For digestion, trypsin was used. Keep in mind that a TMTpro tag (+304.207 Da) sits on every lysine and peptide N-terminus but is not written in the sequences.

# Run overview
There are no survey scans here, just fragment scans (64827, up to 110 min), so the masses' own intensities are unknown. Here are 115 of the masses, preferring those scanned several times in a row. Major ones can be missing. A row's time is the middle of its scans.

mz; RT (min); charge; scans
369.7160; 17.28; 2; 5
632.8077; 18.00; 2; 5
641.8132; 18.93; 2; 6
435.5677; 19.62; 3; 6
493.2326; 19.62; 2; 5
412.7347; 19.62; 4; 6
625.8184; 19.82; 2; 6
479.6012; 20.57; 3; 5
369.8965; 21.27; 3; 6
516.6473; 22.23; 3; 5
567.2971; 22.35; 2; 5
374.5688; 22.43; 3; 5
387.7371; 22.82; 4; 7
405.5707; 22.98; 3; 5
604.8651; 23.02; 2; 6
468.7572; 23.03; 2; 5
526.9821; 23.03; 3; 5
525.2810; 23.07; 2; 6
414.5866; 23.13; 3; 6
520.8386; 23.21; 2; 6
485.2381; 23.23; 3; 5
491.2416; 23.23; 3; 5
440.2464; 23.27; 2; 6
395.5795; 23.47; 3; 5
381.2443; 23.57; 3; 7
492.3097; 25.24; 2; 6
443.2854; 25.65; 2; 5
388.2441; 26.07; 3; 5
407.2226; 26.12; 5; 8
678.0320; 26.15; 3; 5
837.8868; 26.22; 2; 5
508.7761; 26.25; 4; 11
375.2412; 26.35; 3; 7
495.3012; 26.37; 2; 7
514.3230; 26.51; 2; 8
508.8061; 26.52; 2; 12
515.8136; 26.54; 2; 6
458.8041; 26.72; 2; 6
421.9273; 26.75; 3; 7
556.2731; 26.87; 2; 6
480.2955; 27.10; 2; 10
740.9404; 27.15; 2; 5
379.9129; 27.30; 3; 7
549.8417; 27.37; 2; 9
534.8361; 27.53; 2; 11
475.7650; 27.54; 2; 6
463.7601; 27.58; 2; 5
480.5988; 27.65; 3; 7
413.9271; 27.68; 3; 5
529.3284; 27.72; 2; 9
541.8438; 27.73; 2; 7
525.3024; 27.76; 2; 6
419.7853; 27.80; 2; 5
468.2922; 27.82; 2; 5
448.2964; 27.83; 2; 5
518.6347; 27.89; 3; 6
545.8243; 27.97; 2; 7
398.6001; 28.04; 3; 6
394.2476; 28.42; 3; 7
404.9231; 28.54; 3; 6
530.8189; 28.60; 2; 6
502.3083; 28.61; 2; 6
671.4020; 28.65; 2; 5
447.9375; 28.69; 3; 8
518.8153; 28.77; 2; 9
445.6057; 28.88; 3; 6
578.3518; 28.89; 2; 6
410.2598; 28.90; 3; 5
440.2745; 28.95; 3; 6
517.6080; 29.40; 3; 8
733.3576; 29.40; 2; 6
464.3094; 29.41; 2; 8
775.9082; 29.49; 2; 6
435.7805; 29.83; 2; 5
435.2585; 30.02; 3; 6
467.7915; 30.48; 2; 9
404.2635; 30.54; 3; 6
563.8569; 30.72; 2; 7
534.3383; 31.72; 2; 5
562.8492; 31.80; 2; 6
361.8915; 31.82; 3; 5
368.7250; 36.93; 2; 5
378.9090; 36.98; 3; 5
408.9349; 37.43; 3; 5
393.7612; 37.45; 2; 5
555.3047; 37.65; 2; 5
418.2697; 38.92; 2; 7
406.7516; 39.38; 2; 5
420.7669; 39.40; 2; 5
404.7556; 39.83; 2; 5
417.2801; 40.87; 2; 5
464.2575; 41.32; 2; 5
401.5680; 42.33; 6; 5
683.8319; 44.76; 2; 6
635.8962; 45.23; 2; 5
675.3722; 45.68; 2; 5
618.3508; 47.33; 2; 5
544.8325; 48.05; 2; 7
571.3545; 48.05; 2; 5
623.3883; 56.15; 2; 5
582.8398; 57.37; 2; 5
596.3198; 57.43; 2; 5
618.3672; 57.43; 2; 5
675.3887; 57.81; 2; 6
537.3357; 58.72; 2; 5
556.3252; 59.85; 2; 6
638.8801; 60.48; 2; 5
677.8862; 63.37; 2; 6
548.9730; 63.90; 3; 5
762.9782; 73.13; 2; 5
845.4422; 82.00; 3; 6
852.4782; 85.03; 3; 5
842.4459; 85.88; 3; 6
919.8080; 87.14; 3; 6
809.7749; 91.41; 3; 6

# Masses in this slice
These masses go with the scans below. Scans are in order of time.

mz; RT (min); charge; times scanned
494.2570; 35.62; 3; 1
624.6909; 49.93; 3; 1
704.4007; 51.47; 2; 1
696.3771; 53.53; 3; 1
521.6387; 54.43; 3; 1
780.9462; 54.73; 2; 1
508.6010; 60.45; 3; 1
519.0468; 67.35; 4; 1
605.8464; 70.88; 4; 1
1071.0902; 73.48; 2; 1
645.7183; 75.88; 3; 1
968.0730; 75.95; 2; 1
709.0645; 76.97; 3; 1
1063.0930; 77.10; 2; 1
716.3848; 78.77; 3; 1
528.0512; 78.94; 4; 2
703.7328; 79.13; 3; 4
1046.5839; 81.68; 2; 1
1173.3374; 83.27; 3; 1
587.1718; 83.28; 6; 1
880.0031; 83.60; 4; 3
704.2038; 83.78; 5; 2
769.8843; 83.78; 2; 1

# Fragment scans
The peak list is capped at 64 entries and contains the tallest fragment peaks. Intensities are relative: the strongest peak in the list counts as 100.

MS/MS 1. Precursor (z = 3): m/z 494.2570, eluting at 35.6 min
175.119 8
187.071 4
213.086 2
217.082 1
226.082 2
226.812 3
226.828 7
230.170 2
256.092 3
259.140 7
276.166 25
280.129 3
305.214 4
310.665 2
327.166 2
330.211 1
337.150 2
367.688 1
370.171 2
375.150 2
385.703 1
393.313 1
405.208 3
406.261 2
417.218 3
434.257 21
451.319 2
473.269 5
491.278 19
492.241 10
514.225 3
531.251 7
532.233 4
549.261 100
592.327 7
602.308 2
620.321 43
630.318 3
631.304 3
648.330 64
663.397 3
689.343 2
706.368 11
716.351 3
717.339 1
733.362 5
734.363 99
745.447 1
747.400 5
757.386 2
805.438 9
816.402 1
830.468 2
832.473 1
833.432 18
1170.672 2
Matched peaks:
y1 +R: 175.12
y2 +T: 276.17
y3 +E: 405.21
y4 +S: 492.24
y5 +G: 549.26
y6 +V: 648.33
y7 +V: 747.40
b1 +E: 434.26
b2 +G: 491.28
b3 +E: 620.32
b4 +N: 734.36
b5 +V: 833.43
y2-NH3: 259.14
y5-H2O: 531.25
y5-NH3: 532.23
y6-H2O: 630.32
y6-NH3: 631.30
b2-H2O: 473.27
b3-H2O: 602.31
b4-H2O: 716.35
b4-NH3: 717.34
b5-NH3: 816.40
a1: 406.26
a3: 592.33
a4: 706.37
a5: 805.44
int. GE: 187.07
int. SE: 217.08
int. GSET: 375.15
whole tag: 305.21
Top hit: EGENVVGSETR
Confidence in the match: 99%
Also possible: none close

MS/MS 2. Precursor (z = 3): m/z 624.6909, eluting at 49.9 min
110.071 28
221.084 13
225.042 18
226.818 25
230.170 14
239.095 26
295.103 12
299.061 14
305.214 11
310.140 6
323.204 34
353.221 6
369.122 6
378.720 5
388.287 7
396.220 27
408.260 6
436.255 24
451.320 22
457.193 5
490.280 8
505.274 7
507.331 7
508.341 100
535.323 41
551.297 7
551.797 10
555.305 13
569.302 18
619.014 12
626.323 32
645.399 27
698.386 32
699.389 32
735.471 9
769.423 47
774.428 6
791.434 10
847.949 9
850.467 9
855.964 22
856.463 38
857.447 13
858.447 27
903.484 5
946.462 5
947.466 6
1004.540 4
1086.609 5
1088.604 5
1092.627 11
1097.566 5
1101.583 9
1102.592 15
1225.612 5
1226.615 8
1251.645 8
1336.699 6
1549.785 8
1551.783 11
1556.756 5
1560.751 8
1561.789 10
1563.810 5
Matched peaks:
y1 +K: 451.32
y2 +G: 508.34
y4 +NL: 735.47
b4: 791.43
b4(2+): 396.22
b6(2+) +FA: 505.27
b7(2+) +Q: 569.30
b8 +N: 1251.65
b8(2+): 626.32
precursor-NH3(3+): 619.01
whole tag: 305.21
Top hit: RQSDFAQNLGK
Confidence in the match: 99%
Also possible: none close

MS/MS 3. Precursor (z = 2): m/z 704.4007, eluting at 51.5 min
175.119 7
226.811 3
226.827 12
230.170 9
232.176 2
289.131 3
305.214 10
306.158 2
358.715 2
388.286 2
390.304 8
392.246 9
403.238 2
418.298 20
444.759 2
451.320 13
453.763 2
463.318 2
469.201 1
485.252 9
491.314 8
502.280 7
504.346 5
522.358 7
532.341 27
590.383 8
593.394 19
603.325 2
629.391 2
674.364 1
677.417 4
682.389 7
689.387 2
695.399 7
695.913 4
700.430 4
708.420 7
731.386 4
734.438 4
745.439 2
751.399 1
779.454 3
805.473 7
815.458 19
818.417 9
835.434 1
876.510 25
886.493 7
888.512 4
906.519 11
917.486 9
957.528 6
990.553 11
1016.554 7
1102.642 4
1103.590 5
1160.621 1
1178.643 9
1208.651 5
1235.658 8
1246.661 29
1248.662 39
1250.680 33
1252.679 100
Matched peaks:
y1 +R: 175.12
y2 +M: 306.16
y4 +PV: 502.28
y5 +T: 603.33
y6 +A: 674.36
y7 +G: 731.39
y8 +S: 818.42
y9 +V: 917.49
y10 +V: 1016.55
b1 +S: 392.25
b2 +V: 491.31
b3 +V: 590.38
b4 +S: 677.42
b5 +G: 734.44
b6 +A: 805.47
b7 +T: 906.52
b9 +PV: 1102.64
y2-NH3: 289.13
y4-NH3: 485.25
b7-H2O: 888.51
a2: 463.32
precursor-H2O(2+): 695.40
whole tag: 305.21
Top hit: SVVSGATPVMR
Confidence in the match: 99%
Also possible: none close
Probably co-isolated: LNPADAAK (2+), giving y1 451.32, y2 522.36, b2 532.34, y3 593.39, b3 629.39, b4 700.43, y4 708.42, y5 779.45, b5 815.46, y6 876.51, b6 886.49, b7 957.53, y7 990.55

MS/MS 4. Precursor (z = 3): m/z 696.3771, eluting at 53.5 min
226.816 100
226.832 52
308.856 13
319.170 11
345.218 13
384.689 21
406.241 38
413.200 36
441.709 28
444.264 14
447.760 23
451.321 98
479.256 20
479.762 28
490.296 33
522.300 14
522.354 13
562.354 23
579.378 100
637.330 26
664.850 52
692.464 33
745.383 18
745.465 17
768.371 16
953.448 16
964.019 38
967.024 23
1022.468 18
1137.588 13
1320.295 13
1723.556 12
Matched peaks:
y1 +K: 451.32
y2 +Q: 579.38
y3 +I: 692.46
b2 +GQ: 490.30
b3 +M[Oxidation]: 637.33
b4 +M: 768.37
b7 +GGA: 953.45
y2-NH3: 562.35
b8-H2O: 1022.47
Top hit: GQM[Oxidation]MGGASINQIQK
Confidence in the match: 98%
Also possible: none close

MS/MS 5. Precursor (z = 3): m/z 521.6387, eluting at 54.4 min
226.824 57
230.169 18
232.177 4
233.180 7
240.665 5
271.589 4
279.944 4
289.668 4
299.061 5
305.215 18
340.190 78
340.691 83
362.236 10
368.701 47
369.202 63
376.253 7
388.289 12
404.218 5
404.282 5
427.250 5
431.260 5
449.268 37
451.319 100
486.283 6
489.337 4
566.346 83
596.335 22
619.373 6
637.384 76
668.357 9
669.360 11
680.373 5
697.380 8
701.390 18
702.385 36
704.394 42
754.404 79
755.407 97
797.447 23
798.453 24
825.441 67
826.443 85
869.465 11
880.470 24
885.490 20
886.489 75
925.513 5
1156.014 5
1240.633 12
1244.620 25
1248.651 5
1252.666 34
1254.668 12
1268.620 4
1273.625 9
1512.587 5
Matched peaks:
y1 +K: 451.32
y2 +D: 566.35
y3 +A: 637.38
b1 +G: 362.24
b2 +S: 449.27
b3 +F: 596.34
b4 +T: 697.38
b5 +G: 754.40
b6 +A: 825.44
y3-H2O: 619.37
b2-H2O: 431.26
a6: 797.45
whole tag: 305.22
b5 13C: 755.41
a6 13C: 798.45
b6 13C: 826.44
Top hit: GSFTGAVADK isolated at M+2
Confidence in the match: 90%
Also possible: none close

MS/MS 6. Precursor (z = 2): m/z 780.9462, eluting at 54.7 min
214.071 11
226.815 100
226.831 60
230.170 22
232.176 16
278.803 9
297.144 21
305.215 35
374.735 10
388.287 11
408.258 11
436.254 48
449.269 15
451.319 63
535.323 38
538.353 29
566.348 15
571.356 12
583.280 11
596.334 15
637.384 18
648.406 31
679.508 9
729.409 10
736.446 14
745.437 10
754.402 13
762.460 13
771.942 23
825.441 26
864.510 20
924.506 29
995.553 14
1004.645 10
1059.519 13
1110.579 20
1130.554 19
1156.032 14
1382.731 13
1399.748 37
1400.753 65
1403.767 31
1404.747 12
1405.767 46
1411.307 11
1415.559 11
Matched peaks:
y1 +K: 451.32
y2 +D: 566.35
y3 +A: 637.38
y4 +V: 736.45
y6 +GA: 864.51
b2 +GS: 449.27
b3 +F: 596.33
b5 +TG: 754.40
b6 +A: 825.44
b7 +V: 924.51
b8 +A: 995.55
b9 +D: 1110.58
precursor-H2O(2+): 771.94
whole tag: 305.22
Top hit: GSFTGAVADK
Confidence in the match: 99%
Also possible: none close

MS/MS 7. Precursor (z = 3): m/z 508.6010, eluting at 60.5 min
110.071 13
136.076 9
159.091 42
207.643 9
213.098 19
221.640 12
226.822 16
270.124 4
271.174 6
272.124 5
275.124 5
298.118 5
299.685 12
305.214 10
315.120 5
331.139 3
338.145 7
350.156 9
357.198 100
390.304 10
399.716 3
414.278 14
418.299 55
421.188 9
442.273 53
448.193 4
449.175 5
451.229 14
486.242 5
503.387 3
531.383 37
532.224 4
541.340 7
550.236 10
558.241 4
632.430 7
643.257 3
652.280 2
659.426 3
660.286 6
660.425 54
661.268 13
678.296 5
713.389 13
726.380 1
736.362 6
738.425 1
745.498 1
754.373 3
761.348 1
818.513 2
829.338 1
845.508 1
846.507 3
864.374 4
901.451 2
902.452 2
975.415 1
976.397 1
Matched peaks:
y2 +HG: 213.10
y3 +H: 350.16
y5 +EA: 550.24
y6 +Q: 678.30
y7 +W: 864.37
b1 +L: 418.30
b2 +L: 531.38
b3 +E: 660.43
b4 +W: 846.51
y5-H2O: 532.22
y6-H2O: 660.29
y6-NH3: 661.27
y6-NH3(2+): 331.14
y8-H2O: 975.42
y8-NH3: 976.40
a1: 390.30
a2: 503.39
a3: 632.43
a4: 818.51
int. HH: 275.12
int. EAH: 338.15
immonium H: 110.07
immonium W: 159.09
whole tag: 305.21
Top hit: LLEWQEAHHG
Confidence in the match: 99%
Also possible: none close

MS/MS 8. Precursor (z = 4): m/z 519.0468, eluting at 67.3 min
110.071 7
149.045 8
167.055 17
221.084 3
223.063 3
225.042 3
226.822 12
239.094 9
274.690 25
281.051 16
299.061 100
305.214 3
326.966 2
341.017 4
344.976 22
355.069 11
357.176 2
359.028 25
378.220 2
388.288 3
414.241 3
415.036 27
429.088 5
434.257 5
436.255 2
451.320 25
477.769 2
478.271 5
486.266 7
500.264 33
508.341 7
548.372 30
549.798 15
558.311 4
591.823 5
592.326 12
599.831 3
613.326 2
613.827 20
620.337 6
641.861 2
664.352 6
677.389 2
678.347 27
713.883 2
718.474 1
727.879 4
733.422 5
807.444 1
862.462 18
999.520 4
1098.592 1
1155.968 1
Matched peaks:
y1 +K: 451.32
y2 +P: 548.37
y2(2+): 274.69
y4 +VA: 718.47
b1 +E: 434.26
b2 +W: 620.34
b3 +I: 733.42
b4 +E: 862.46
b5 +H: 999.52
b5(2+): 500.26
b6 +V: 1098.59
b6(2+): 549.80
b7(2+) +Q: 613.83
b8(2+) +E: 678.35
b9(2+) +V: 727.88
int. VQE: 357.18
immonium H: 110.07
whole tag: 305.21
Top hit: EWIEHVQEVAPK
Confidence in the match: 99%
Also possible: none close

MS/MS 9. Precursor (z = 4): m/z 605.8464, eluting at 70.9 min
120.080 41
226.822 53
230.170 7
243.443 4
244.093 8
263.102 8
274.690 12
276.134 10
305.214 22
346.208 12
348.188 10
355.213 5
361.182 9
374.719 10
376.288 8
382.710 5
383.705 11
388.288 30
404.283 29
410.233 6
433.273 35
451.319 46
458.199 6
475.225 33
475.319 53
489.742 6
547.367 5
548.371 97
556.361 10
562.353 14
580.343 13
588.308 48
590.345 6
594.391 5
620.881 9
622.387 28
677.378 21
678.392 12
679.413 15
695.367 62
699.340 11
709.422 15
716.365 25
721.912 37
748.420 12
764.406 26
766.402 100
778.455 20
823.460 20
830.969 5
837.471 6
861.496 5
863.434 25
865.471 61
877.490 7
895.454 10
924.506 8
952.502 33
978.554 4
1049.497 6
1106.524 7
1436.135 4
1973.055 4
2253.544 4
Matched peaks:
y1 +K: 451.32
y2 +P: 548.37
y2(2+): 274.69
y3 +M: 679.41
y4(2+) +K: 556.36
y5(2+) +E: 620.88
y6(2+) +D: 678.39
y7(2+) +S: 721.91
y8(2+) +L: 778.46
b1 +Q: 433.27
b2 +F: 580.34
b3 +D: 695.37
b4 +A: 766.40
b5 +V: 865.47
b6 +L: 978.55
int. FD: 263.10
int. EK: 562.35
int. DEK: 677.38
int. SDEK: 764.41
immonium F: 120.08
whole tag: 305.21
Top hit: QFDAVLSDEKMPK
Confidence in the match: 99%
Also possible: none close
Probably co-isolated: VAFSGGEFQLNADR (3+), giving y3 361.18, y4 475.23, b2 475.32, y5 588.31, b3 622.39, b4 709.42, y6 716.37, b6 823.46, y7 863.43, b7 952.50, y9 1049.50, y10 1106.52

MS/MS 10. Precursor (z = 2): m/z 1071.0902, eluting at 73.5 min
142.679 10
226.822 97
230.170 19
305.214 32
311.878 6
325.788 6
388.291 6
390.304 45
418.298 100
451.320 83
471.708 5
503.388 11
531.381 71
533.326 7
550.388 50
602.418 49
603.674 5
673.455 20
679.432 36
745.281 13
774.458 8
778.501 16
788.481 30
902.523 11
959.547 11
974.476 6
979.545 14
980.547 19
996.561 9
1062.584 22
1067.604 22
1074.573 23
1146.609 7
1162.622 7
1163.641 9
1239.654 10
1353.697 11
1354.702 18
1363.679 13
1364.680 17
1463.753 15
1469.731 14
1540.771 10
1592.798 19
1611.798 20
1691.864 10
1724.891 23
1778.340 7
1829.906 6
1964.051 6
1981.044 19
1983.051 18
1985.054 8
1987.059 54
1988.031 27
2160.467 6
Matched peaks:
y1 +K: 451.32
y2 +V: 550.39
y3 +E: 679.43
y4 +V: 778.50
y5 +W[Dioxidation]: 996.56
y6 +A: 1067.60
y8 +GD: 1239.65
y9 +N: 1353.70
b1 +I: 418.30
b2 +I: 531.38
b3 +A: 602.42
b4 +A: 673.46
b5 +D: 788.48
b6 +N: 902.52
b7 +G: 959.55
b8 +D: 1074.57
b10 +AW[Dioxidation]: 1363.68
y5-NH3: 979.55
y12-H2O: 1592.80
a1: 390.30
a2: 503.39
precursor-NH3(2+): 1062.58
whole tag: 305.21
y9 13C: 1354.70
b10 13C: 1364.68
Top hit: IIAADNGDAW[Dioxidation]VEVK
Confidence in the match: 90%
Also possible: none close

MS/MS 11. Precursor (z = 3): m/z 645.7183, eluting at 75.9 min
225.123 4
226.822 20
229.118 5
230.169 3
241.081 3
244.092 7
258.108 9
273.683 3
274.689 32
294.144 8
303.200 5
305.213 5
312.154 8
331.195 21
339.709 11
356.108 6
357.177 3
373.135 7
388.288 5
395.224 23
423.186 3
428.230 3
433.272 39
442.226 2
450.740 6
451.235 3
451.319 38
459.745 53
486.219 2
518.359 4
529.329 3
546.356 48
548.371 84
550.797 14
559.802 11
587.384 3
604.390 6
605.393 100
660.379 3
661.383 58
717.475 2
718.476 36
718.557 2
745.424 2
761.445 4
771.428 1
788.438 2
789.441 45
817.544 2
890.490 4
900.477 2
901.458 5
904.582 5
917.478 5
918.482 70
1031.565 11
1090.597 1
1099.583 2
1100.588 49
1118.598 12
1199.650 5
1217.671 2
Matched peaks:
y1 +K: 451.32
y2 +P: 548.37
y2(2+): 274.69
y3 +G: 605.39
y3(2+): 303.20
y4 +L: 718.48
y5 +V: 817.54
y6 +S: 904.58
b1 +Q: 433.27
b2 +I: 546.36
b3 +D: 661.38
b4 +Q: 789.44
b5 +E: 918.48
b6 +L: 1031.57
b7 +S: 1118.60
b8 +V: 1217.67
y3-H2O: 587.38
b2-NH3: 529.33
b4-H2O: 771.43
b5-H2O: 900.48
b5-NH3: 901.46
b7-H2O: 1100.59
b8-H2O: 1199.65
a2: 518.36
a4: 761.45
a5: 890.49
a7: 1090.60
int. ID: 229.12
int. DQ: 244.09
int. QE: 258.11
int. IDQ: 357.18
int. DQE: 373.14
int. IDQE: 486.22
whole tag: 305.21
Top hit: QIDQELSVLGPK
Confidence in the match: 99%
Also possible: none close

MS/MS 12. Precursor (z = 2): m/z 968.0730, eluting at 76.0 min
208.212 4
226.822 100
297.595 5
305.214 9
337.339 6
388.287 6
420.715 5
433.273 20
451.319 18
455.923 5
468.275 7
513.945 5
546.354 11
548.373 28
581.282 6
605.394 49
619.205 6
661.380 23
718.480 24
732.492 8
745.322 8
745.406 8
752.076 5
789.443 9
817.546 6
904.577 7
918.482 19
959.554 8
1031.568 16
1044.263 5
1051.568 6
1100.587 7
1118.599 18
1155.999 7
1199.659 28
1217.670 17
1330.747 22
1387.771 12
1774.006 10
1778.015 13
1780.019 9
The same neutral mass as scan 11, at another charge and at about the same time. The peaks in common include scan 11's b7, b8, y1, y2, y3, y4, y5 and y6.
Matched peaks:
y1 +K: 451.32
y2 +P: 548.37
y3 +G: 605.39
y4 +L: 718.48
y5 +V: 817.55
y6 +S: 904.58
b1 +Q: 433.27
b2 +I: 546.35
b3 +D: 661.38
b4 +Q: 789.44
b5 +E: 918.48
b6 +L: 1031.57
b7 +S: 1118.60
b8 +V: 1217.67
b9 +L: 1330.75
b10 +G: 1387.77
b7-H2O: 1100.59
b8-H2O: 1199.66
precursor-NH3(2+): 959.55
whole tag: 305.21
Top hit: QIDQELSVLGPK
Confidence in the match: 99%
Also possible: none close

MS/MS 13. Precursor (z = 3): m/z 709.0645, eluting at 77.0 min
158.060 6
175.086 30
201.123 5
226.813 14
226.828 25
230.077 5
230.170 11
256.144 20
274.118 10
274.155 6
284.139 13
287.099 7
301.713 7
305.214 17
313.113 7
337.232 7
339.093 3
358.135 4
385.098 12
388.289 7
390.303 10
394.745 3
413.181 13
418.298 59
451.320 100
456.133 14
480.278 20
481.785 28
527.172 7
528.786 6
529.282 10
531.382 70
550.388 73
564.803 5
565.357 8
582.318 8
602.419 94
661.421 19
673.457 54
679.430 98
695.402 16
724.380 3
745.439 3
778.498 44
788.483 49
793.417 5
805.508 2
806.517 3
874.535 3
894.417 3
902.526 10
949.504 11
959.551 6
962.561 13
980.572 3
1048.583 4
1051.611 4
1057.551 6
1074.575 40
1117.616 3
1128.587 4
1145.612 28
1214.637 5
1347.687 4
Relative to scan 10, the neutral mass is about 15.99 Da lighter. Shared peaks include that scan's b5, b6, b7, b8, y1, y2, y3 and y4. Shifted by that mass: scan 10's b10 to 1347.69, y5 to 980.57, y6 to 1051.61.
Matched peaks:
y1 +K: 451.32
y2 +V: 550.39
y3 +E: 679.43
y4 +V: 778.50
y5 +W[Oxidation]: 980.57
y6 +A: 1051.61
b1 +I: 418.30
b2 +I: 531.38
b3 +A: 602.42
b4 +A: 673.46
b5 +D: 788.48
b6 +N: 902.53
b7 +G: 959.55
b8 +D: 1074.58
b9 +A: 1145.61
b10 +W[Oxidation]: 1347.69
y3-H2O: 661.42
y5-H2O: 962.56
y5-H2O(2+): 481.79
b8-NH3: 1057.55
b9-NH3: 1128.59
a1: 390.30
a6: 874.54
a9: 1117.62
int. DN: 230.08
int. AW[Oxidation]: 274.12
int. DNG: 287.10
int. ADNG: 358.14
whole tag: 305.21
Top hit: IIAADNGDAW[Oxidation]VEVK
Confidence in the match: 90%
Also possible: none close

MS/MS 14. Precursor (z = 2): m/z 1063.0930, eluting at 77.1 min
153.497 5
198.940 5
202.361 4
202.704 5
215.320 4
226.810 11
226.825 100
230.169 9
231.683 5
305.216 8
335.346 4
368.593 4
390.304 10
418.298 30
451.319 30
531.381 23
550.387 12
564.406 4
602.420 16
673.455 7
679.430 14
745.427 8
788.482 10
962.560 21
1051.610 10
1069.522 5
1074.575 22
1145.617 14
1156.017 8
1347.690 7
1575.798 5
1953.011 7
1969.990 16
The same neutral mass as scan 13, in a different charge state and at about the same time. Recurring here: scan 13's b5, b8, b9, b10, y1, y2, y3 and y6.
Matched peaks:
y1 +K: 451.32
y2 +V: 550.39
y3 +E: 679.43
y6 +AW[Oxidation]V: 1051.61
b1 +I: 418.30
b2 +I: 531.38
b3 +A: 602.42
b4 +A: 673.46
b5 +D: 788.48
b8 +NGD: 1074.58
b9 +A: 1145.62
b10 +W[Oxidation]: 1347.69
b12 +VE: 1575.80
y5-H2O: 962.56
a1: 390.30
whole tag: 305.22
Top hit: IIAADNGDAW[Oxidation]VEVK
Confidence in the match: 90%
Also possible: none close

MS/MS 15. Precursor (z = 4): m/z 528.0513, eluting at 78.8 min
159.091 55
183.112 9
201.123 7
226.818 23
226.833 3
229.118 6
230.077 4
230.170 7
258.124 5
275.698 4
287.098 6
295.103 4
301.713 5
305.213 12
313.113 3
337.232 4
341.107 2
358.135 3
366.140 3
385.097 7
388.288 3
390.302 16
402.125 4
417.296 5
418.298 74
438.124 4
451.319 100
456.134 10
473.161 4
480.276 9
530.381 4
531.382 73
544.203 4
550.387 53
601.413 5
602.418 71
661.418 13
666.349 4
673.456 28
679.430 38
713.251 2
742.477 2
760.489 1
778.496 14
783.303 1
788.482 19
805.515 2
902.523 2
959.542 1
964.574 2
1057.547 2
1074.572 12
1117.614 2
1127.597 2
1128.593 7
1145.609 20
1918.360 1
Against scan 14, this peptide measures about 16.00 Da lighter. Shared peaks include that scan's b3, b4, b5, b8, b9, y1, y2 and y3.
Matched peaks:
y1 +K: 451.32
y2 +V: 550.39
y2(2+): 275.70
y3 +E: 679.43
y4 +V: 778.50
y5 +W: 964.57
b1 +I: 418.30
b2 +I: 531.38
b3 +A: 602.42
b4 +A: 673.46
b5 +D: 788.48
b6 +N: 902.52
b7 +G: 959.54
b8 +D: 1074.57
b9 +A: 1145.61
y3-H2O: 661.42
y4-H2O: 760.49
b8-NH3: 1057.55
b9-H2O: 1127.60
b9-NH3: 1128.59
a1: 390.30
a9: 1117.61
int. VE-CO: 201.12
int. VE: 229.12
int. DN: 230.08
int. AW: 258.12
int. DNG: 287.10
int. ADNG: 358.14
int. DNGD: 402.13
immonium W: 159.09
whole tag: 305.21
Top hit: IIAADNGDAWVEVK
Confidence in the match: 99%
Also possible: none close

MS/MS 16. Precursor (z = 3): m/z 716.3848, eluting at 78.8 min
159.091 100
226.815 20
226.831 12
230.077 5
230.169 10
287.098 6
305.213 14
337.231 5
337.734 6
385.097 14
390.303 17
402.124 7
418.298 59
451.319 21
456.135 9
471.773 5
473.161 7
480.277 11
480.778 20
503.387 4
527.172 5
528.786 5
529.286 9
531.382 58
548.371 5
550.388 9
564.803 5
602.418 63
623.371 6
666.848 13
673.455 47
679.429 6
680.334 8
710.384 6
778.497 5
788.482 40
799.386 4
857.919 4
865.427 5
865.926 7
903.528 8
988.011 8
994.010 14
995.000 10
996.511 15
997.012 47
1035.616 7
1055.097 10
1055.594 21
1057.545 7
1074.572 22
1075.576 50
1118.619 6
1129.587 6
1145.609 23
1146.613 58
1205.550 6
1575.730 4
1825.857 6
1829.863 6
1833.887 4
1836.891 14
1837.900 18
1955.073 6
Matched peaks: no ion series assigned
Top hit: unassigned

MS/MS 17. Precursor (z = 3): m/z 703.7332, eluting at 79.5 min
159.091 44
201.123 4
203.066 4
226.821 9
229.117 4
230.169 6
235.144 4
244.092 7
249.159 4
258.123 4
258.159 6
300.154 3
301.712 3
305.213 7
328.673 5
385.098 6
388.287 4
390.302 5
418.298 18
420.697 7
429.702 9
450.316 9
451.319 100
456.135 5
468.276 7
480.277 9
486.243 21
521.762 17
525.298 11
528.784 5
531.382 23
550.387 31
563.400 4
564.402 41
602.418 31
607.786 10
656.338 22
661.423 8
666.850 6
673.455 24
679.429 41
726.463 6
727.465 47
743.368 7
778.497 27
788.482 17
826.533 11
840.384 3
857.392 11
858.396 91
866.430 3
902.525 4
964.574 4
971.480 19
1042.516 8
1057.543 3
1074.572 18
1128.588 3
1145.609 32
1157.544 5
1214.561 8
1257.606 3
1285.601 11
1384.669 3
Same neutral mass as scan 15, at another charge. Recurring here: scan 15's b6, b8, b9, y1, y2, y3, y4 and y5.
Matched peaks:
y1 +K: 451.32
y2 +V: 550.39
y3 +E: 679.43
y4 +V: 778.50
y5 +W: 964.57
b1 +I: 418.30
b2 +I: 531.38
b3 +A: 602.42
b4 +A: 673.46
b5 +D: 788.48
b6 +N: 902.53
b8 +GD: 1074.57
b9 +A: 1145.61
y3-H2O: 661.42
b8-NH3: 1057.54
b9-NH3: 1128.59
a1: 390.30
int. VE-CO: 201.12
int. VE: 229.12
int. GDA: 244.09
int. AW: 258.12
immonium W: 159.09
whole tag: 305.21
Top hit: IIAADNGDAWVEVK
Confidence in the match: 99%
Also possible: none close

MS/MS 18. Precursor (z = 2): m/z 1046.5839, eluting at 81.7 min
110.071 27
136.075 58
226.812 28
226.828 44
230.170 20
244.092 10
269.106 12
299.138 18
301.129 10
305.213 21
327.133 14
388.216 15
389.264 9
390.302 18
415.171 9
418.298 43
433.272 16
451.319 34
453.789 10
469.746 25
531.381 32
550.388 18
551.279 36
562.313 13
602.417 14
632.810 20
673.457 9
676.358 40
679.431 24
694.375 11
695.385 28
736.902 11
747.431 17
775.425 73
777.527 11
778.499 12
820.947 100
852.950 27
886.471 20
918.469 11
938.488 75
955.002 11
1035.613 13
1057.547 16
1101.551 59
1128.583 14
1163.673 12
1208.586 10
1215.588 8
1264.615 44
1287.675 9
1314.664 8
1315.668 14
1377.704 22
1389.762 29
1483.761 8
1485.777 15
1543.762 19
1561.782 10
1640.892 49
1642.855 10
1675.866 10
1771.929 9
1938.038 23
Compared with scan 15, the neutral mass is about 17.02 Da lighter. The peaks in common include that scan's b1, b2, b3, b4, y1, y2, y3 and y4. Shifted by that mass: that scan's b8 to 1057.55, b9 to 1128.58.
Matched peaks:
y1 +K: 451.32
y2 +V: 550.39
y3 +E: 679.43
y4 +V: 778.50
y6 +AW: 1035.61
y12: 1561.78
b1 +I: 418.30
b2 +I: 531.38
b3 +A: 602.42
b4 +A: 673.46
b8: 1057.55
b9 +A: 1128.58
b10 +W: 1314.66
y12-H2O: 1543.76
a1: 390.30
int. GDA: 244.09
whole tag: 305.21
Top hit: IIAADN[Ammonia-loss]GDAWVEVK
Confidence in the match: 70%
Also possible: something else (30%)

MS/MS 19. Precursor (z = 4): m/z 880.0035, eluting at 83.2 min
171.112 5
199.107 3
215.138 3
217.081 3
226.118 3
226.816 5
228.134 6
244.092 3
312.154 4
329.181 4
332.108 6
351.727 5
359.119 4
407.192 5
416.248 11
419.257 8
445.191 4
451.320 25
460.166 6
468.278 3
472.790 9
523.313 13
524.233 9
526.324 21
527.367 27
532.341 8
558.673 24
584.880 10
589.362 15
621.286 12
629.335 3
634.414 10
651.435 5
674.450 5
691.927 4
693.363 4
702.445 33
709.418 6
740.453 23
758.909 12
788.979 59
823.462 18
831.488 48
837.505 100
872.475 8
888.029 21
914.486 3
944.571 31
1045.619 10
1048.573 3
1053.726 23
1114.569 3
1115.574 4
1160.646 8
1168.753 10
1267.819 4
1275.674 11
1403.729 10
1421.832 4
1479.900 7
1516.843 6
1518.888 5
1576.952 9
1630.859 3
Matched peaks:
y1 +K: 451.32
y4 +GLK: 1053.73
y4(2+): 527.37
b1 +N: 419.26
b2 +L: 532.34
b3 +G: 589.36
b4 +I: 702.45
b5 +E: 831.49
b6 +L: 944.57
b7 +T: 1045.62
b8 +D: 1160.65
b9 +D: 1275.67
b10 +Q: 1403.73
b12 +LN: 1630.86
a4: 674.45
int. PDV: 312.15
int. NIT: 329.18
int. TDD: 332.11
int. DDQ: 359.12
int. PPPD: 407.19
int. LTDD: 445.19
int. TDDQ: 460.17
Top hit: NLGIELTDDQLNITPPPDVNGLKK
Confidence in the match: 99%
Also possible: none close
Probably co-isolated: YQLNPQGM[Oxidation]DTSNMDVFVQQYADTVK (4+), giving y3 651.44, b3 709.42, b4 823.46, b6 1048.57

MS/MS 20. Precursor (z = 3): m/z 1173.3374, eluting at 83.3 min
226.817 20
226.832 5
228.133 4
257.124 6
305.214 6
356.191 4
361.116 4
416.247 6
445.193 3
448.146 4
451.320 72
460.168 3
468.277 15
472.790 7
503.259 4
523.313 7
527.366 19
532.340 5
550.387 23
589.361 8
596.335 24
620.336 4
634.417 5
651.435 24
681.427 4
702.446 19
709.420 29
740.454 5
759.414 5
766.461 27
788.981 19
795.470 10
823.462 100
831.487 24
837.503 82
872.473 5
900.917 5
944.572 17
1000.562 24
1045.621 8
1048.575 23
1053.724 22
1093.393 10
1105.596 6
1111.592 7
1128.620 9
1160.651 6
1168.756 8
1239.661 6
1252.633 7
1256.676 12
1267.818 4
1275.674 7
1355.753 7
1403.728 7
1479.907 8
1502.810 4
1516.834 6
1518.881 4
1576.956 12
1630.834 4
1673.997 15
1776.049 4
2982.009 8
Relative to scan 19, the neutral mass is about 1.01 Da heavier. Recurring here: scan 19's b6, b7, b8, b9, b10, y1, y4 and y4(2+).
Matched peaks:
y1 +K: 451.32
y4 +GLK: 1053.72
y4(2+): 527.37
y5 +N[Deamidated]: 1168.76
y6 +V: 1267.82
y6(2+): 634.42
y8 +PD: 1479.91
y8(2+): 740.45
y9 +P: 1576.96
y9(2+): 788.98
y10 +P: 1674.00
y10(2+): 837.50
b2 +NL: 532.34
b3 +G: 589.36
b4 +I: 702.45
b5 +E: 831.49
b6 +L: 944.57
b7 +T: 1045.62
b8 +D: 1160.65
b9 +D: 1275.67
b10 +Q: 1403.73
b11 +L: 1516.83
int. LN: 228.13
int. QLN: 356.19
int. LTDD: 445.19
int. TDDQ: 460.17
whole tag: 305.21
Top hit: NLGIELTDDQLNITPPPDVN[Deamidated]GLKK
Confidence in the match: 99%
Also possible: none close

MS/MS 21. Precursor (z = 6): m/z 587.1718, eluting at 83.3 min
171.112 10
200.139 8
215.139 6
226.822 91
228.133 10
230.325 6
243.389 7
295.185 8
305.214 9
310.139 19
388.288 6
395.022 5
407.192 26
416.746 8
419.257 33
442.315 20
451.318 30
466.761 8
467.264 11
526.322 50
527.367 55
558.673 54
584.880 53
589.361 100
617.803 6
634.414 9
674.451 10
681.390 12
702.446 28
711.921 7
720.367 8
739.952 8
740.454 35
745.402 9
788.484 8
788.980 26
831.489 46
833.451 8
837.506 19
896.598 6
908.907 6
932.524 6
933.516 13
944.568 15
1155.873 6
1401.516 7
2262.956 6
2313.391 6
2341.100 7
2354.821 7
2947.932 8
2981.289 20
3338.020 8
Same neutral mass as scan 20, at another charge and at about the same time. The peaks in common include scan 20's b5, b6, y1, y4(2+), y6(2+), y8(2+), y9(2+) and y10(2+).
Matched peaks:
y1 +K: 451.32
y2(2+) +K: 442.32
y4(2+) +GL: 527.37
y5(2+) +N[Deamidated]: 584.88
y6(2+) +V: 634.41
y8(2+) +PD: 740.45
y9(2+) +P: 788.98
y9(3+): 526.32
y10(2+) +P: 837.51
y10(3+): 558.67
b1 +N: 419.26
b3 +LG: 589.36
b4 +I: 702.45
b5 +E: 831.49
b6 +L: 944.57
a4: 674.45
int. LG: 171.11
int. LN-CO: 200.14
int. LT: 215.14
int. LN: 228.13
int. PPD: 310.14
int. PPPD: 407.19
whole tag: 305.21
Top hit: NLGIELTDDQLNITPPPDVN[Deamidated]GLKK
Confidence in the match: 98%
Also possible: none close

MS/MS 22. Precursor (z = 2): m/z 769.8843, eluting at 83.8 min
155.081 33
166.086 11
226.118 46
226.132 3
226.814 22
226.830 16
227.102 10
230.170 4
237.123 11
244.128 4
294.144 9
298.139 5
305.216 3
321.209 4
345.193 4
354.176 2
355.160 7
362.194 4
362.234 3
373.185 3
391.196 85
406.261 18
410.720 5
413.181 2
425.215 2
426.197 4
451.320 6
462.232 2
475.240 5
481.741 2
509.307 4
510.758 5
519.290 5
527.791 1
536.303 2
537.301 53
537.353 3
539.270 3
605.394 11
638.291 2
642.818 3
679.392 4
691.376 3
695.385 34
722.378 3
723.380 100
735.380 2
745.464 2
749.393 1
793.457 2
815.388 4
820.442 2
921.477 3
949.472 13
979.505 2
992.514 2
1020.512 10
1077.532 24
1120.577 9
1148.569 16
Matched peaks:
y1 +F: 166.09
y2 +A: 237.12
y3 +G: 294.14
y4 +P: 391.20
y5 +A: 462.23
b1 +T: 406.26
b2 +M: 537.30
b3 +W: 723.38
b5 +PE: 949.47
b6 +A: 1020.51
b7 +G: 1077.53
b8 +A: 1148.57
y4-H2O: 373.19
b2-H2O: 519.29
a2: 509.31
a3: 695.39
a5: 921.48
a6: 992.51
a8: 1120.58
int. PG: 155.08
int. GAP: 226.12
int. PE: 227.10
int. PEA: 298.14
int. PEAG: 355.16
int. WPE: 413.18
int. PEAGA: 426.20
whole tag: 305.22
Top hit: TMWPEAGAPGAF
Confidence in the match: 99%
Also possible: none close

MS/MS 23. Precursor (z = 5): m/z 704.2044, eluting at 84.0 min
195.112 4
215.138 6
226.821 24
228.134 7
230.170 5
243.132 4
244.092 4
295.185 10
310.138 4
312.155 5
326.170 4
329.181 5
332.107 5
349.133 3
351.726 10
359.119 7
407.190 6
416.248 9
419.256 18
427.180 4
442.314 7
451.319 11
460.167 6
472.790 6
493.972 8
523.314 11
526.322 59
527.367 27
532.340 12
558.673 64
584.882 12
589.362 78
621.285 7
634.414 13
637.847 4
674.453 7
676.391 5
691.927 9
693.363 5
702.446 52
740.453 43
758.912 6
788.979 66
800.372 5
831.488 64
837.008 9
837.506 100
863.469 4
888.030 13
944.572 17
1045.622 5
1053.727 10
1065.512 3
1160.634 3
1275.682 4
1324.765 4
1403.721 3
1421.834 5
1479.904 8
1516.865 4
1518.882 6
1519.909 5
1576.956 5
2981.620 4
The same neutral mass as scan 19, in a different charge state. Shared peaks include scan 19's b5, b6, b7, b9, b10, y1, y4 and y4(2+).
Matched peaks:
y1 +K: 451.32
y2(2+) +K: 442.31
y4 +GL: 1053.73
y4(2+): 527.37
y10(2+): 837.01
b1 +N: 419.26
b2 +L: 532.34
b3 +G: 589.36
b4 +I: 702.45
b5 +E: 831.49
b6 +L: 944.57
b7 +T: 1045.62
b9 +DD: 1275.68
b10 +Q: 1403.72
a4: 674.45
int. PPD: 310.14
int. PDV: 312.16
int. NIT: 329.18
int. TDD: 332.11
int. DDQ: 359.12
int. PPPD: 407.19
int. TDDQ: 460.17
Top hit: NLGIELTDDQLNITPPPDVNGLKK
Confidence in the match: 99%
Also possible: none close

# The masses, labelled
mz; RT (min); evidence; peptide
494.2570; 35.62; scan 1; EGENVVGSETR
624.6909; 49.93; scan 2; RQSDFAQNLGK
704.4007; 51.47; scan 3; SVVSGATPVMR
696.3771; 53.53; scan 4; GQM[Oxidation]MGGASINQIQK
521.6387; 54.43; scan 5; GSFTGAVADK isolated at M+2
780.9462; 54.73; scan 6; GSFTGAVADK
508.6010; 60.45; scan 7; LLEWQEAHHG
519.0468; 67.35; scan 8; EWIEHVQEVAPK
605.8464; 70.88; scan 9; QFDAVLSDEKMPK
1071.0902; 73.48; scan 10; IIAADNGDAW[Dioxidation]VEVK
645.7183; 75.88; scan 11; QIDQELSVLGPK
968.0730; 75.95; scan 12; QIDQELSVLGPK
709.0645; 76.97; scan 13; IIAADNGDAW[Oxidation]VEVK
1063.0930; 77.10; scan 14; IIAADNGDAW[Oxidation]VEVK
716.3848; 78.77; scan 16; not assigned
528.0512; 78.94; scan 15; IIAADNGDAWVEVK
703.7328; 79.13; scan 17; IIAADNGDAWVEVK
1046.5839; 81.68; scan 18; IIAADN[Ammonia-loss]GDAWVEVK (uncertain)
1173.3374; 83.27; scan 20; NLGIELTDDQLNITPPPDVN[Deamidated]GLKK
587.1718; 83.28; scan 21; NLGIELTDDQLNITPPPDVN[Deamidated]GLKK
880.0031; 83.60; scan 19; NLGIELTDDQLNITPPPDVNGLKK
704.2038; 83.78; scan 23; NLGIELTDDQLNITPPPDVNGLKK
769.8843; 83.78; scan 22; TMWPEAGAPGAF